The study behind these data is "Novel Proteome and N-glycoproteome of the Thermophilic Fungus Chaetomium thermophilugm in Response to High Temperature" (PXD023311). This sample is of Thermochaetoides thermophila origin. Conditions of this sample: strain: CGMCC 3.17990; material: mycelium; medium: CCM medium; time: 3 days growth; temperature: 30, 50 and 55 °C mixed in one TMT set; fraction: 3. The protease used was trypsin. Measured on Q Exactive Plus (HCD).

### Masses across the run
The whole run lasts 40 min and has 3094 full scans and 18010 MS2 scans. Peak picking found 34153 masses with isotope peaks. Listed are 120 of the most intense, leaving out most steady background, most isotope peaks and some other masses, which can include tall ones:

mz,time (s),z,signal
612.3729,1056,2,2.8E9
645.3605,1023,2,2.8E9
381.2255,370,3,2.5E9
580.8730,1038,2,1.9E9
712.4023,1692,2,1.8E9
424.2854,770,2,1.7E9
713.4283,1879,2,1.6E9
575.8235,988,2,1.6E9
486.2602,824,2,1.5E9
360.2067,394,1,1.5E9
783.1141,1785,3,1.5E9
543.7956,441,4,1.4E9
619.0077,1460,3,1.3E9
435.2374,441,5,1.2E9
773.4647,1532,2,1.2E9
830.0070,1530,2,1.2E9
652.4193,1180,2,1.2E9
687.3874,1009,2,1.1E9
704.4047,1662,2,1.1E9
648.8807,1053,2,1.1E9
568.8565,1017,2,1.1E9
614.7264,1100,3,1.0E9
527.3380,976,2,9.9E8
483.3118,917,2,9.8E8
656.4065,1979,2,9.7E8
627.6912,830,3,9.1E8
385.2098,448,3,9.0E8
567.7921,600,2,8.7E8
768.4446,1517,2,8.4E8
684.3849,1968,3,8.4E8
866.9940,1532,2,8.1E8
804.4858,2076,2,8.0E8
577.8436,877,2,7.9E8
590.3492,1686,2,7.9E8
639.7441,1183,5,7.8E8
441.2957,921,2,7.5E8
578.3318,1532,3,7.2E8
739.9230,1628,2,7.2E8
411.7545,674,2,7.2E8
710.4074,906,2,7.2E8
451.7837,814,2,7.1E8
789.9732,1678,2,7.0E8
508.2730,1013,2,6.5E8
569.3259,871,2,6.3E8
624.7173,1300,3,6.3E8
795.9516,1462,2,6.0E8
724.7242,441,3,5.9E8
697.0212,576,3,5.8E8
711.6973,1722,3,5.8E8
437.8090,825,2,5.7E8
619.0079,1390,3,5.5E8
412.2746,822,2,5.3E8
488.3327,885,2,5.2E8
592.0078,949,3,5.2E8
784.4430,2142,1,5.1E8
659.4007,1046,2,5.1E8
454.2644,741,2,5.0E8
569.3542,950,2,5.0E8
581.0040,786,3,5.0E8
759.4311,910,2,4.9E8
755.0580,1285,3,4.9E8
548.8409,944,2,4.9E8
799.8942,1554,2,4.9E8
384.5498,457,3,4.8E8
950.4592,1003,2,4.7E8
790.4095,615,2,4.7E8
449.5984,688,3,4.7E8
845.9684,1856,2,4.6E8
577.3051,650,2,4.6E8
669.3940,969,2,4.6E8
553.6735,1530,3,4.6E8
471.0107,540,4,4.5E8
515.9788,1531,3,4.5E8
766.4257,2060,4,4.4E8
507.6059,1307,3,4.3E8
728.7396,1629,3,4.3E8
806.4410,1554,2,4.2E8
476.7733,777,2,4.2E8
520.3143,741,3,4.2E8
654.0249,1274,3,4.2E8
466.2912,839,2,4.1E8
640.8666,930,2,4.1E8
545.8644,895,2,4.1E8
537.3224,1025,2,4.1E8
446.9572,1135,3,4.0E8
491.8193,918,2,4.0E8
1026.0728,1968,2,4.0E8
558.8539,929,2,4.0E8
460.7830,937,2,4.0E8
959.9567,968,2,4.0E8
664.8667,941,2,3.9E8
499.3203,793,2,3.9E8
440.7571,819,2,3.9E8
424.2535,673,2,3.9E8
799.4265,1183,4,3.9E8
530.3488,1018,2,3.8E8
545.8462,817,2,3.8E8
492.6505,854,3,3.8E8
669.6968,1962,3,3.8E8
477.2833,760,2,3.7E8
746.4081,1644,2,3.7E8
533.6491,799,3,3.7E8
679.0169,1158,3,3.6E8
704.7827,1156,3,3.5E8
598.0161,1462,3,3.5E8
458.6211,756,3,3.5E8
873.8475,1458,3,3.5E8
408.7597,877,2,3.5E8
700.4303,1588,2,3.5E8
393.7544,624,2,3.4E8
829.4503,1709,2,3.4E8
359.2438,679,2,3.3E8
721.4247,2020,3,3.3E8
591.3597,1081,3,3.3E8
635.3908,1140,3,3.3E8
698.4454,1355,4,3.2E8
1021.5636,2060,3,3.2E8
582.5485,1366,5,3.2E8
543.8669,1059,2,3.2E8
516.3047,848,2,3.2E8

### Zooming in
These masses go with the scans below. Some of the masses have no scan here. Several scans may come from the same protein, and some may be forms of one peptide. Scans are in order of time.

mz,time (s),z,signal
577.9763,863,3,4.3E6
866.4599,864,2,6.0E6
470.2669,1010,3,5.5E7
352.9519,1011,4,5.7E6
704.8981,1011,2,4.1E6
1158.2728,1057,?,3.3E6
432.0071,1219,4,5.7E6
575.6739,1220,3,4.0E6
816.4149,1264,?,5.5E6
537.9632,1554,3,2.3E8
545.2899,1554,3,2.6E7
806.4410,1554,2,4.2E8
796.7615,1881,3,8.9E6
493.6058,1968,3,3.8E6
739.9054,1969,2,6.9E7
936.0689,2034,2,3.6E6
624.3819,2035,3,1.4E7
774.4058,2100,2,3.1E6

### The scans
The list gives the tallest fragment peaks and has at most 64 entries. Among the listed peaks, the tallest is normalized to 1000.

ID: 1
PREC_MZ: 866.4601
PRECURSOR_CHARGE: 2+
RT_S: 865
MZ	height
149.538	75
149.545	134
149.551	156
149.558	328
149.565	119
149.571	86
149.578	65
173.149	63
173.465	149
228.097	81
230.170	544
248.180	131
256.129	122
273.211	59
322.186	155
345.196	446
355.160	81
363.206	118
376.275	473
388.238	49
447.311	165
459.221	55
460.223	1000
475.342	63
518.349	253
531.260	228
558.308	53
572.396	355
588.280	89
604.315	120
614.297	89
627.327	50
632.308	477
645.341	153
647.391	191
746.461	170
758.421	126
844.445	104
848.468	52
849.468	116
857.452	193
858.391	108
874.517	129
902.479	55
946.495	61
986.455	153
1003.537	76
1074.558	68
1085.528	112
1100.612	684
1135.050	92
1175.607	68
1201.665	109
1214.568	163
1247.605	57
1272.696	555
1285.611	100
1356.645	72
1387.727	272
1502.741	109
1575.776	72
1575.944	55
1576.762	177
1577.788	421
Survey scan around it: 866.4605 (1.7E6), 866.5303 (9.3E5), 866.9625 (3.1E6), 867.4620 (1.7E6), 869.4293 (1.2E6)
Peak identities: 376.275 y1, 447.311 y2, 518.349 y3, 647.391 y4, 746.461 y5, 874.517 y6, 1100.612 y8, 1201.665 y9, 1272.696 y10, 1387.727 y11, 345.196 b1, 460.223 b2, 531.260 b3, 632.308 b4, 986.455 b7, 1085.528 b8, 1214.568 b9, 1285.611 b10, 1356.645 b11, 614.297 b4-H2O, 604.315 a4, 857.452 precursor-H2O(2+), 355.160 internal PEQ, 230.170 whole tag
Sequences that fit:
#1 [TMT6plex]-DDATPEQVEAAK[TMT6plex], probability 99%

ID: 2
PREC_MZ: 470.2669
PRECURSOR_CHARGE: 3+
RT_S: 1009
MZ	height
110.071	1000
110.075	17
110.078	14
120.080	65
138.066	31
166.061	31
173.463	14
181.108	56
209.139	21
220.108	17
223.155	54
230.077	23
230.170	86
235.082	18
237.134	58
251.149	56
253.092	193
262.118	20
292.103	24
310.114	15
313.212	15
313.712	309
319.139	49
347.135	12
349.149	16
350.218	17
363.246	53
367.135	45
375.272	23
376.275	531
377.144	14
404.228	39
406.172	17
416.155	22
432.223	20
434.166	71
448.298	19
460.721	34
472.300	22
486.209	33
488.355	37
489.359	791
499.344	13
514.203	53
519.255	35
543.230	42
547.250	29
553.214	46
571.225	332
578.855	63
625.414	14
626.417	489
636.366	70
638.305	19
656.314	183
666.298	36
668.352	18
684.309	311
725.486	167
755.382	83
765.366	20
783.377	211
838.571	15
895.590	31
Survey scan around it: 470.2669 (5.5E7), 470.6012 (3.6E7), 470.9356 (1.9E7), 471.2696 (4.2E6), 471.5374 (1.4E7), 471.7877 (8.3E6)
Peak identities: 376.275 y1, 489.359 y2, 626.417 y3, 313.712 y3(2+), 725.486 y4, 363.246 y4(2+), 838.571 y5, 895.590 y6, 448.298 y6(2+), 578.855 y9(2+), 636.366 y10(2+), 253.092 b2, 310.114 b3, 367.135 b4, 514.203 b5, 571.225 b6, 684.309 b7, 783.377 b8, 460.721 b9(2+), 235.082 b2-H2O, 292.103 b3-H2O, 553.214 b6-H2O, 666.298 b7-H2O, 765.366 b8-H2O, 486.209 a5, 543.230 a6, 656.314 a7, 755.382 a8, 209.139 internal VH-CO, 223.155 internal HL-CO, 230.077 internal DGG, 237.134 internal VH, 251.149 internal HL, 262.118 internal GGF, 319.139 internal GGFG, 350.218 internal IVH, 377.144 internal DGGF, 110.071 Imm-H, 120.080 Imm-F, 230.170 whole tag
Sequences that fit:
#1 HDGGFGIVHLK[TMT6plex], probability 99%

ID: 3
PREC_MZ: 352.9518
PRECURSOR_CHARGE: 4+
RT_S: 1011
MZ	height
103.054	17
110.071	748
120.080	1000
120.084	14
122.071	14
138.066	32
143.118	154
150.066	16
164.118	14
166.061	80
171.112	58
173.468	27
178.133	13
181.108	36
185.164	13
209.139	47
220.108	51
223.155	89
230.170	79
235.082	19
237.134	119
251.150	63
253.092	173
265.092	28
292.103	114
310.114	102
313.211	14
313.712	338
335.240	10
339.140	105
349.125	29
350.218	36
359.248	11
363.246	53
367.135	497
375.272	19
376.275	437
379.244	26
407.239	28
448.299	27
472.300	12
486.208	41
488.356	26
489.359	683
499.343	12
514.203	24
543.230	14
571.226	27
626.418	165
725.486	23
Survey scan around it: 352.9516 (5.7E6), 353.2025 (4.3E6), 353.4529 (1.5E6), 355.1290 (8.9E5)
The same neutral mass as scan 2, at another charge and at about the same time. The peaks in common include scan 2's b6, y1, y2, y3, y3(2+), y4, y4(2+) and y6(2+).
Peak identities: 376.275 y1, 489.359 y2, 626.418 y3, 313.712 y3(2+), 725.486 y4, 363.246 y4(2+), 448.299 y6(2+), 253.092 b2, 310.114 b3, 367.135 b4, 514.203 b5, 571.226 b6, 359.248 y1-NH3, 235.082 b2-H2O, 292.103 b3-H2O, 349.125 b4-H2O, 339.140 a4, 486.208 a5, 543.230 a6, 143.118 internal GI-CO, 171.112 internal GI, 209.139 internal VH-CO, 223.155 internal HL-CO, 237.134 internal VH, 251.150 internal HL, 350.218 internal IVH, 407.239 internal GIVH, 110.071 Imm-H, 120.080 Imm-F, 230.170 whole tag
Sequences that fit:
#1 HDGGFGIVHLK[TMT6plex], probability 99%

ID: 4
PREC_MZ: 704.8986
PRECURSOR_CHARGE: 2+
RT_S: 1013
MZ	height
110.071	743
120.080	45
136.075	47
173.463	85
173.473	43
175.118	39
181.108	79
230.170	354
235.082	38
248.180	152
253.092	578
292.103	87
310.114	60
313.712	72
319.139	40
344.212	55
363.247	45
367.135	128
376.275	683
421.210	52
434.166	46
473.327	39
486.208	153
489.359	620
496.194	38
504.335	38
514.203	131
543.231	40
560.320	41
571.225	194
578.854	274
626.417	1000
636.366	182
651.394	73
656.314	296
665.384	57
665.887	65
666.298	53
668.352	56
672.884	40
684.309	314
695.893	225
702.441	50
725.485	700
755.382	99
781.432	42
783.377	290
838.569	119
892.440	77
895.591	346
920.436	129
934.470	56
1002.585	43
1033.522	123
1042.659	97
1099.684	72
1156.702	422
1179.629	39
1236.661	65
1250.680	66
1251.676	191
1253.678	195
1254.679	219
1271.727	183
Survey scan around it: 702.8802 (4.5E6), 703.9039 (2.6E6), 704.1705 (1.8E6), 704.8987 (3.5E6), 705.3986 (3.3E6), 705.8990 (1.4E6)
Same neutral mass as scan 2, at another charge and at about the same time. Recurring here: that scan's y1, y2, y3, y4, y5, y6, y9(2+) and y10(2+).
Peak identities: 376.275 y1, 489.359 y2, 626.417 y3, 725.485 y4, 838.569 y5, 895.591 y6, 1042.659 y7, 1099.684 y8, 1156.702 y9, 578.854 y9(2+), 1271.727 y10, 636.366 y10(2+), 253.092 b2, 310.114 b3, 367.135 b4, 514.203 b5, 571.225 b6, 684.309 b7, 783.377 b8, 920.436 b9, 1033.522 b10, 235.082 b2-H2O, 292.103 b3-H2O, 496.194 b5-H2O, 666.298 b7-H2O, 486.208 a5, 543.231 a6, 656.314 a7, 755.382 a8, 892.440 a9, 695.893 precursor-H2O(2+), 319.139 internal GGFG, 110.071 Imm-H, 120.080 Imm-F, 230.170 whole tag
Sequences that fit:
#1 HDGGFGIVHLK[TMT6plex], probability 99%

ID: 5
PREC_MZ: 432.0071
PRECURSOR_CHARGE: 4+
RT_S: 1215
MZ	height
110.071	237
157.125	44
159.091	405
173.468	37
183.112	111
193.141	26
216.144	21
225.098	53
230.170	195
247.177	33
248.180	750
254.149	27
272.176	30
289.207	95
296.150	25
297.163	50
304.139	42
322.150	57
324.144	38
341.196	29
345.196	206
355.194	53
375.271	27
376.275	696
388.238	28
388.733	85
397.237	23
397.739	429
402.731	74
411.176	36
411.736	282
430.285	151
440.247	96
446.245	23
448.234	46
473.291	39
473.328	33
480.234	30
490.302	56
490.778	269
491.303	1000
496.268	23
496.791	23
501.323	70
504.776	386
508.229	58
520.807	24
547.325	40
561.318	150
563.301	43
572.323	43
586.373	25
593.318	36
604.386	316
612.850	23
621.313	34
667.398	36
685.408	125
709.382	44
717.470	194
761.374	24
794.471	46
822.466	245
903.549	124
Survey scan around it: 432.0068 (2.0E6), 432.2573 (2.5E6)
Peak identities: 376.275 y1, 491.303 y2, 604.386 y3, 717.470 y4, 903.549 y5, 520.807 y6(2+), 612.850 y8(2+), 430.285 b2, 501.323 b3, 685.408 b5, 822.466 b6, 411.736 b6(2+), 504.776 b7(2+), 561.318 b8(2+), 473.291 y2-H2O, 586.373 y3-H2O, 667.398 b5-H2O, 402.731 b6-H2O(2+), 473.328 a3, 794.471 a6, 225.098 internal SH, 296.150 internal HW-CO, 304.139 internal PSH-H2O, 322.150 internal PSH, 324.144 internal HW, 411.176 internal SHW, 508.229 internal PSHW, 621.313 internal PSHWL, 110.071 Imm-H, 159.091 Imm-W, 230.170 whole tag
Sequences that fit:
#1 [TMT6plex]-LSAPSHWLLDK[TMT6plex], probability 99%

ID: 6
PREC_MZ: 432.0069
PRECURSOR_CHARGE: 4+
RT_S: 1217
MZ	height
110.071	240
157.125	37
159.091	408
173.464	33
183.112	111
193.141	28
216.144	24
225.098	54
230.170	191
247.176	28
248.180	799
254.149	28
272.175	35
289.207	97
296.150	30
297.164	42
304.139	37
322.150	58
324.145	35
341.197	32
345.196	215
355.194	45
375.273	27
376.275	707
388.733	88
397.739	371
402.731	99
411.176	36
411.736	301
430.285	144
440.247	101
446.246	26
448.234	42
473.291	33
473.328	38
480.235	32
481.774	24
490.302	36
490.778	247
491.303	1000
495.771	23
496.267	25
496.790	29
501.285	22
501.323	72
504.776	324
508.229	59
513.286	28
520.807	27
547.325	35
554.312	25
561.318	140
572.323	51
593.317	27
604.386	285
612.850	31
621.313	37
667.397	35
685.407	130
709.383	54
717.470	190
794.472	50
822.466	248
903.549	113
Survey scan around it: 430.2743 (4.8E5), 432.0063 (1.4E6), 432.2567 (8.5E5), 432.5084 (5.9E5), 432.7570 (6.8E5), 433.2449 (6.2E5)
Same precursor as scan 5 and at about the same time. Recurring here: scan 5's b8(2+), y1, y2, y3, y4, y5, y6(2+) and y8(2+).
Peak identities: 376.275 y1, 491.303 y2, 604.386 y3, 717.470 y4, 903.549 y5, 520.807 y6(2+), 612.850 y8(2+), 430.285 b2, 501.323 b3, 685.407 b5, 822.466 b6, 411.736 b6(2+), 504.776 b7(2+), 561.318 b8(2+), 473.291 y2-H2O, 667.397 b5-H2O, 402.731 b6-H2O(2+), 495.771 b7-H2O(2+), 473.328 a3, 794.472 a6, 225.098 internal SH, 296.150 internal HW-CO, 304.139 internal PSH-H2O, 322.150 internal PSH, 324.145 internal HW, 411.176 internal SHW, 508.229 internal PSHW, 621.313 internal PSHWL, 110.071 Imm-H, 159.091 Imm-W, 230.170 whole tag
Sequences that fit:
#1 [TMT6plex]-LSAPSHWLLDK[TMT6plex], probability 99%

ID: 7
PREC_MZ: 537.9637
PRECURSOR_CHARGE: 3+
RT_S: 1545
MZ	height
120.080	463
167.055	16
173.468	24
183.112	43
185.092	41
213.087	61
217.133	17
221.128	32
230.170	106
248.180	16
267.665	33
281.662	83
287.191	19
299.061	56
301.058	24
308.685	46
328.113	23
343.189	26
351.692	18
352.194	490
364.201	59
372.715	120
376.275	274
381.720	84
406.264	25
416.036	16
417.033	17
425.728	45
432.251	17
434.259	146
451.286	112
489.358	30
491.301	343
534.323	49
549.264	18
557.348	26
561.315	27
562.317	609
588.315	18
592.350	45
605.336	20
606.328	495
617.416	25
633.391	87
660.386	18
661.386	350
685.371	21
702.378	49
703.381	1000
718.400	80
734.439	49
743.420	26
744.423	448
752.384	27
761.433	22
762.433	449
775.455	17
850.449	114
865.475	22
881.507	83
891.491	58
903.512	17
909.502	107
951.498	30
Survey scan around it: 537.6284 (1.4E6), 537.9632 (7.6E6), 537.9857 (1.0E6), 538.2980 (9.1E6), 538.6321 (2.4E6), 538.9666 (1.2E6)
Peak identities: 376.275 y1, 491.301 y2, 606.328 y3, 703.381 y4, 352.194 y4(2+), 850.449 y5, 425.728 y5(2+), 951.498 y6, 287.191 b1, 434.259 b2, 562.317 b3, 661.386 b4, 762.433 b5, 909.502 b6, 588.315 y3-H2O, 685.371 y4-H2O, 343.189 y4-H2O(2+), 744.423 b5-H2O, 891.491 b6-H2O, 406.264 a2, 534.323 a3, 633.391 a4, 734.439 a5, 881.507 a6, 185.092 internal PD-CO, 213.087 internal PD, 328.113 internal PDD, 120.080 Imm-F, 230.170 whole tag
Sequences that fit:
#1 [TMT6plex]-GFQVTFPDDK[TMT6plex], probability 99%

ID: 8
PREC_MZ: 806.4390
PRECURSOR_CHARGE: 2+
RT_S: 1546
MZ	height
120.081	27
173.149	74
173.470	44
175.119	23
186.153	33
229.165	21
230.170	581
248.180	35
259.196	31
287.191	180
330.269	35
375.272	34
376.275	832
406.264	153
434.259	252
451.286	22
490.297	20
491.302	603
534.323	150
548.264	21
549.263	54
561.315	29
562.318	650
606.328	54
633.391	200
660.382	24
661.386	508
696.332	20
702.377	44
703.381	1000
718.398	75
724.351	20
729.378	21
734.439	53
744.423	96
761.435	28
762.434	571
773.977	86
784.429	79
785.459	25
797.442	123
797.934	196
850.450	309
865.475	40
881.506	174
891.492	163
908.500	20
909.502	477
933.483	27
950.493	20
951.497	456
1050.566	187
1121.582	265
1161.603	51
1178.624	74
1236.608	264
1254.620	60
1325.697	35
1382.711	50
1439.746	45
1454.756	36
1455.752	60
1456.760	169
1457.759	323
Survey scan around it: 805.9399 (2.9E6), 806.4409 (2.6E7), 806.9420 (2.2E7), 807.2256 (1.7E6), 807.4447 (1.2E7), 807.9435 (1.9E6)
Same neutral mass as scan 7, at another charge and at about the same time. The peaks in common include scan 7's b5, b6, y1, y2, y3, y4, y5 and y6.
Peak identities: 376.275 y1, 491.302 y2, 606.328 y3, 703.381 y4, 850.450 y5, 951.497 y6, 1050.566 y7, 1178.624 y8, 1325.697 y9, 287.191 b1, 434.259 b2, 562.318 b3, 661.386 b4, 762.434 b5, 909.502 b6, 1121.582 b8, 1236.608 b9, 933.483 y6-H2O, 1161.603 y8-NH3, 744.423 b5-H2O, 891.492 b6-H2O, 259.196 a1, 406.264 a2, 534.323 a3, 633.391 a4, 734.439 a5, 881.506 a6, 797.442 precursor-H2O(2+), 797.934 precursor-NH3(2+), 120.081 Imm-F, 230.170 whole tag
Sequences that fit:
#1 [TMT6plex]-GFQVTFPDDK[TMT6plex], probability 99%

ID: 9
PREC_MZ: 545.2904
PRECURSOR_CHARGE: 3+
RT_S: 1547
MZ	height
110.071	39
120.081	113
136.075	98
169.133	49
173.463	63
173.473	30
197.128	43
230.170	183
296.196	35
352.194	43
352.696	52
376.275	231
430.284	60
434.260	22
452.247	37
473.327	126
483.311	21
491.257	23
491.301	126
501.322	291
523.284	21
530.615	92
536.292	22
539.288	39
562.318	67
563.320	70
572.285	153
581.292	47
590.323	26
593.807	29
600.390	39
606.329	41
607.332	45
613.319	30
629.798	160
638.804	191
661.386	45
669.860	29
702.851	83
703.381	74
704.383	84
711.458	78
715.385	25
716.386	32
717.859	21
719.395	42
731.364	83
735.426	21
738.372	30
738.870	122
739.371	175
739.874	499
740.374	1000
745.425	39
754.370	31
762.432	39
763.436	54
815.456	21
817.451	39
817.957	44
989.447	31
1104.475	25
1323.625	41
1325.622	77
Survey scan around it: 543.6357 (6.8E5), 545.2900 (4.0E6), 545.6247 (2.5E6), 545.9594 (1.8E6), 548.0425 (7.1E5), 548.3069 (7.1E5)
Peak identities: -
Sequences that fit: none found

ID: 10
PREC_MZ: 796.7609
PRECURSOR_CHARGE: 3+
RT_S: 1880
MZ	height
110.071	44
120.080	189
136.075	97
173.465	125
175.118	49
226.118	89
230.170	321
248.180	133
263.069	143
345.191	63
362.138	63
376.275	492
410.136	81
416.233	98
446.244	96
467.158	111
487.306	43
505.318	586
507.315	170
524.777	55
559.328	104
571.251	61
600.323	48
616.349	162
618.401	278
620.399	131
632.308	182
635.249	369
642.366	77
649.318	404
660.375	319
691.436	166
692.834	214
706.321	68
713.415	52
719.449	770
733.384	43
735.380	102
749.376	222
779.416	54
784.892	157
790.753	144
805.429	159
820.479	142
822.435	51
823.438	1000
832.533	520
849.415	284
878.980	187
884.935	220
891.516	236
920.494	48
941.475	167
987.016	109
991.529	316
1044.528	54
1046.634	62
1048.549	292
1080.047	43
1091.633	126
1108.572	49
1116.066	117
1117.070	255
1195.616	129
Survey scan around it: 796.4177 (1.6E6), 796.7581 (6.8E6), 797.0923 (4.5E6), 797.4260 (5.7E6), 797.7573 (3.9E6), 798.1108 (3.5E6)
Peak identities: 376.275 y1, 505.318 y2, 618.401 y3, 719.449 y4, 832.533 y5, 1046.634 y7, 446.244 b2, 559.328 b3, 660.375 b4, 823.438 b5, 920.494 b6, 991.529 b7, 1048.549 b8, 1195.616 b9, 487.306 y2-H2O, 642.366 b4-H2O, 805.429 b5-H2O, 790.753 precursor-H2O(3+), 226.118 internal PAG, 263.069 internal M[Oxidation]D, 362.138 internal M[Oxidation]DV, 410.136 internal FM[Oxidation]D, 467.158 internal GFM[Oxidation]D, 635.249 internal PAGFM[Oxidation]D, 120.080 Imm-F, 136.075 Imm-Y, 230.170 whole tag
Sequences that fit:
#1 [TMT6plex]-TDITYPAGFM[Oxidation]DVITIEK[TMT6plex], probability 99%

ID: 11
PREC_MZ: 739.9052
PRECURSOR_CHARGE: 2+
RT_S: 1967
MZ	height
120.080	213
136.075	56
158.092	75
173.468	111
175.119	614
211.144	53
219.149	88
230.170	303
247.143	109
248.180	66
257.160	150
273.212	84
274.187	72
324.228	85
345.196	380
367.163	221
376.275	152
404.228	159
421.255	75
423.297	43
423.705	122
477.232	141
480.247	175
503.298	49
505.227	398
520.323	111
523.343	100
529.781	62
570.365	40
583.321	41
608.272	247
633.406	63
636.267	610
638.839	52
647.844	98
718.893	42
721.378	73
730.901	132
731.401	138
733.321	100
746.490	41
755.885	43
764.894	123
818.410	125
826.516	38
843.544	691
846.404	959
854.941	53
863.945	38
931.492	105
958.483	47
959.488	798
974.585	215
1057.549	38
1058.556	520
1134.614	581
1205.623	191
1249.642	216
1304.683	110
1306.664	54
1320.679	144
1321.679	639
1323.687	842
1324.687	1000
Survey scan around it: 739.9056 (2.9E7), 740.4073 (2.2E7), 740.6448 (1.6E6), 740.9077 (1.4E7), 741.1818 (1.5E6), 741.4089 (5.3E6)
Peak identities: 175.119 y1, 274.187 y2, 421.255 y3, 520.323 y4, 633.406 y5, 746.490 y6, 843.544 y7, 974.585 y8, 1134.614 y9, 345.196 b1, 505.227 b2, 636.267 b3, 733.321 b4, 846.404 b5, 959.488 b6, 1058.556 b7, 1205.623 b8, 1304.683 b9, 158.092 y1-NH3, 257.160 y2-NH3, 404.228 y3-NH3, 503.298 y4-NH3, 826.516 y7-NH3, 477.232 a2, 608.272 a3, 818.410 a5, 931.492 a6, 730.901 precursor-H2O(2+), 211.144 internal PL, 219.149 internal VF-CO, 247.143 internal VF, 324.228 internal PLI, 423.297 internal PLIV, 570.365 internal PLIVF, 120.080 Imm-F, 230.170 whole tag, 731.401 precursor-H2O(2+) iso1
Sequences that fit:
#1 [TMT6plex]-DC[Carbamidomethyl]MPLIVFVR, probability 99%

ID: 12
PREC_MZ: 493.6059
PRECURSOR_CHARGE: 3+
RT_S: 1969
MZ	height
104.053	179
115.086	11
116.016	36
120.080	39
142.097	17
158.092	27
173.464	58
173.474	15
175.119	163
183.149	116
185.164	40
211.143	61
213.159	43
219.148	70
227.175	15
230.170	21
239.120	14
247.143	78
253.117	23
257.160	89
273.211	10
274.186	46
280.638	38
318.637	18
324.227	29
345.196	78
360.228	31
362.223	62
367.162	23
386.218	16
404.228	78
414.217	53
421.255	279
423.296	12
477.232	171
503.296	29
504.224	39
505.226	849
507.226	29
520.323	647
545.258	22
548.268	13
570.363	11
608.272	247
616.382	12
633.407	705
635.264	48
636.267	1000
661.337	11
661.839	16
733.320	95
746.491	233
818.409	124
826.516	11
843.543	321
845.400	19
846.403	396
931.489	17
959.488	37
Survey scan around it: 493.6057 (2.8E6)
The same neutral mass as scan 11, at another charge and at about the same time. The peaks in common include that scan's b6, y1, y2, y3, y4, y5, y6 and y7.
Peak identities: 175.119 y1, 274.186 y2, 421.255 y3, 520.323 y4, 633.407 y5, 746.491 y6, 843.543 y7, 345.196 b1, 505.226 b2, 636.267 b3, 733.320 b4, 846.403 b5, 959.488 b6, 158.092 y1-NH3, 257.160 y2-NH3, 404.228 y3-NH3, 503.296 y4-NH3, 616.382 y5-NH3, 826.516 y7-NH3, 477.232 a2, 608.272 a3, 818.409 a5, 931.489 a6, 183.149 internal PL-CO, 185.164 internal IV-CO, 211.143 internal PL, 213.159 internal IV, 219.148 internal VF-CO, 227.175 internal LI, 247.143 internal VF, 324.227 internal PLI, 360.228 internal IVF, 423.296 internal PLIV, 570.363 internal PLIVF, 104.053 Imm-M, 120.080 Imm-F, 230.170 whole tag
Sequences that fit:
#1 [TMT6plex]-DC[Carbamidomethyl]MPLIVFVR, probability 99%

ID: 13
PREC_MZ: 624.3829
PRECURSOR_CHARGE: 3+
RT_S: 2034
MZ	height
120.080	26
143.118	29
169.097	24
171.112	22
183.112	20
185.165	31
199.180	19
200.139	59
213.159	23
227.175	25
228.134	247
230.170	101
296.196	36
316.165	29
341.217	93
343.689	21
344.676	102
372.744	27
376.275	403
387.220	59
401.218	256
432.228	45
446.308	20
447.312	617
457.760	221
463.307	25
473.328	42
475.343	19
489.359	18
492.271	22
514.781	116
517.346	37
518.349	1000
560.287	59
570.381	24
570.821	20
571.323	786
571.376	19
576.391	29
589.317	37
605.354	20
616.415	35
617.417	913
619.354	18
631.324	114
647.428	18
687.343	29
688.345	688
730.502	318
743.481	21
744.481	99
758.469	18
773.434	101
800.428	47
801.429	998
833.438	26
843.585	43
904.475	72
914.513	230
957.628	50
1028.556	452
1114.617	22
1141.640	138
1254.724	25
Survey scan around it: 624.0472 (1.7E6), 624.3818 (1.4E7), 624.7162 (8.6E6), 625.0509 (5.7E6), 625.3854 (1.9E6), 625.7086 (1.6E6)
Peak identities: 376.275 y1, 447.312 y2, 518.349 y3, 617.417 y4, 730.502 y5, 843.585 y6, 957.628 y7, 432.228 b2, 560.287 b3, 631.324 b4, 688.345 b5, 801.429 b6, 914.513 b7, 1028.556 b8, 1141.640 b9, 1254.724 b10, 773.434 a6, 143.118 internal GI-CO, 171.112 internal GI, 185.165 internal LV-CO, 199.180 internal IL-CO, 200.139 internal LN-CO, 213.159 internal LV, 227.175 internal IL, 228.134 internal LN, 341.217 internal ILN, 230.170 whole tag
Sequences that fit:
#1 [TMT6plex]-SDQAGILNLLVAAK[TMT6plex], probability 99%

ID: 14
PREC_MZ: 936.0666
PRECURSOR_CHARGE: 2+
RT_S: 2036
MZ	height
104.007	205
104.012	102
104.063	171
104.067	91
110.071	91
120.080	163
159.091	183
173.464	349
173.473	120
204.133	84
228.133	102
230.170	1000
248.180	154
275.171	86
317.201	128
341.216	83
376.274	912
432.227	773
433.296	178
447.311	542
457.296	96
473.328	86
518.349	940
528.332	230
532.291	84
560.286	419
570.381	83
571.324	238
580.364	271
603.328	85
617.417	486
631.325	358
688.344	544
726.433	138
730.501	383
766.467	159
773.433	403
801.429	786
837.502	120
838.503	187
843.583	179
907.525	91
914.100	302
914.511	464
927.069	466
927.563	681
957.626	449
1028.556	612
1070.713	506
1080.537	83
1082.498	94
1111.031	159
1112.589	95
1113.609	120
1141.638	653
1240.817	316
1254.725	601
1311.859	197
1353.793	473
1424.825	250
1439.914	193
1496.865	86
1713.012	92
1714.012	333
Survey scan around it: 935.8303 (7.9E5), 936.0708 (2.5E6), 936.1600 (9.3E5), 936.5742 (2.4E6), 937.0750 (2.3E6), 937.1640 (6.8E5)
Same neutral mass as scan 13, at another charge and at about the same time. Shared peaks include that scan's b10, y1, y2, y3, y4, y5, y6 and y7.
Peak identities: 376.274 y1, 447.311 y2, 518.349 y3, 617.417 y4, 730.501 y5, 843.583 y6, 957.626 y7, 1070.713 y8, 1240.817 y10, 1311.859 y11, 1439.914 y12, 317.201 b1, 432.227 b2, 560.286 b3, 631.325 b4, 688.344 b5, 801.429 b6, 914.511 b7, 1028.556 b8, 1141.638 b9, 1254.725 b10, 1353.793 b11, 1424.825 b12, 532.291 a3, 603.328 a4, 773.433 a6, 927.069 precursor-H2O(2+), 927.563 precursor-NH3(2+), 228.133 internal LN, 341.216 internal ILN, 230.170 whole tag
Sequences that fit:
#1 [TMT6plex]-SDQAGILNLLVAAK[TMT6plex], probability 99%

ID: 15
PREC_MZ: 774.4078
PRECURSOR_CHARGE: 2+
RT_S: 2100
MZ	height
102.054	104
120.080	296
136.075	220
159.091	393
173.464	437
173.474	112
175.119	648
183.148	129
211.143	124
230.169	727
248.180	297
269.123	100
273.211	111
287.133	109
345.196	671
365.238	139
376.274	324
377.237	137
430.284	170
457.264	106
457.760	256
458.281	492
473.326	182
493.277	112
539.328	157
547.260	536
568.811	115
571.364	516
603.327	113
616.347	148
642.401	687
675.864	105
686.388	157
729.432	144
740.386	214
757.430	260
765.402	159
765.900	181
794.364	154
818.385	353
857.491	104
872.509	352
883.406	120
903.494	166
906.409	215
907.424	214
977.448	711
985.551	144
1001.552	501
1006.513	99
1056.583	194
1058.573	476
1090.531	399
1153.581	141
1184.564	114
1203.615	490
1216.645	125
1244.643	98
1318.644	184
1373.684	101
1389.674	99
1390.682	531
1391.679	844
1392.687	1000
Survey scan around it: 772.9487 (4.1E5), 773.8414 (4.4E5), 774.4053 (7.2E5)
Peak identities: 175.119 y1, 547.260 y4, 906.409 y7, 977.448 y8, 1090.531 y9, 1203.615 y10, 345.196 b1, 458.281 b2, 571.364 b3, 642.401 b4, 872.509 b6, 1001.552 b7, 1058.573 b8, 1244.643 b9, 1373.684 b10, 287.133 y2-NH3, 430.284 a2, 765.402 precursor-H2O(2+), 102.054 Imm-E, 159.091 Imm-W, 230.169 whole tag, 765.900 precursor-H2O(2+) iso1
Sequences that fit:
#1 [TMT6plex]-DLLAMVEGWER, probability 99%

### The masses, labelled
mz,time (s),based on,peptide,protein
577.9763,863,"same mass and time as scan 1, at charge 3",[TMT6plex]-DDATPEQVEAAK[TMT6plex],Inhibitor I9 domain-containing protein (G0S3P0)
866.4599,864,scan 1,[TMT6plex]-DDATPEQVEAAK[TMT6plex],Inhibitor I9 domain-containing protein (G0S3P0)
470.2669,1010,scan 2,HDGGFGIVHLK[TMT6plex],40S ribosomal protein S4 (G0S1A6)
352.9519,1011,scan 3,HDGGFGIVHLK[TMT6plex],40S ribosomal protein S4 (G0S1A6)
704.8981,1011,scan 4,HDGGFGIVHLK[TMT6plex],40S ribosomal protein S4 (G0S1A6)
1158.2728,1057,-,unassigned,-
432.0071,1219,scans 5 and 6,[TMT6plex]-LSAPSHWLLDK[TMT6plex],40S ribosomal protein S4 (G0S1A6)
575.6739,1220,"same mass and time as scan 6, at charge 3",[TMT6plex]-LSAPSHWLLDK[TMT6plex],40S ribosomal protein S4 (G0S1A6)
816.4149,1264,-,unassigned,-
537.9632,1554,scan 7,[TMT6plex]-GFQVTFPDDK[TMT6plex],Inhibitor I9 domain-containing protein (G0S3P0)
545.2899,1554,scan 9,unassigned,-
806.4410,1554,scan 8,[TMT6plex]-GFQVTFPDDK[TMT6plex],Inhibitor I9 domain-containing protein (G0S3P0)
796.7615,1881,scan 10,[TMT6plex]-TDITYPAGFM[Oxidation]DVITIEK[TMT6plex],40S ribosomal protein S4 (G0S1A6)
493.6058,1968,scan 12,[TMT6plex]-DC[Carbamidomethyl]MPLIVFVR,40S ribosomal protein S4 (G0S1A6)
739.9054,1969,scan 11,[TMT6plex]-DC[Carbamidomethyl]MPLIVFVR,40S ribosomal protein S4 (G0S1A6)
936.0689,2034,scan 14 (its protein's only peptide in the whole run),[TMT6plex]-SDQAGILNLLVAAK[TMT6plex],MYND-type domain-containing protein (G0S2W8) (rests on one peptide)
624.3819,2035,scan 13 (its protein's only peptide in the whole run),[TMT6plex]-SDQAGILNLLVAAK[TMT6plex],MYND-type domain-containing protein (G0S2W8) (rests on one peptide)
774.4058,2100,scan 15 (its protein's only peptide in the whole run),[TMT6plex]-DLLAMVEGWER,COQ7 (rests on one peptide)

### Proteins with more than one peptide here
- Scans 1, 7 and 8: 2 peptides of Inhibitor I9 domain-containing protein (CTHT_0030080, G0S3P0, Chaetomium thermophilum). These scans cover residues 10-21 and 40-49 of its 71 residues.
- Scans 2, 3, 4, 5, 6, 10, 11 and 12: 4 peptides of 40S ribosomal protein S4 (CTHT_0012920, G0S1A6, Chaetomium thermophilum). These scans cover residues 12-22, 40-49, 78-94 and 201-211 of its 264 residues.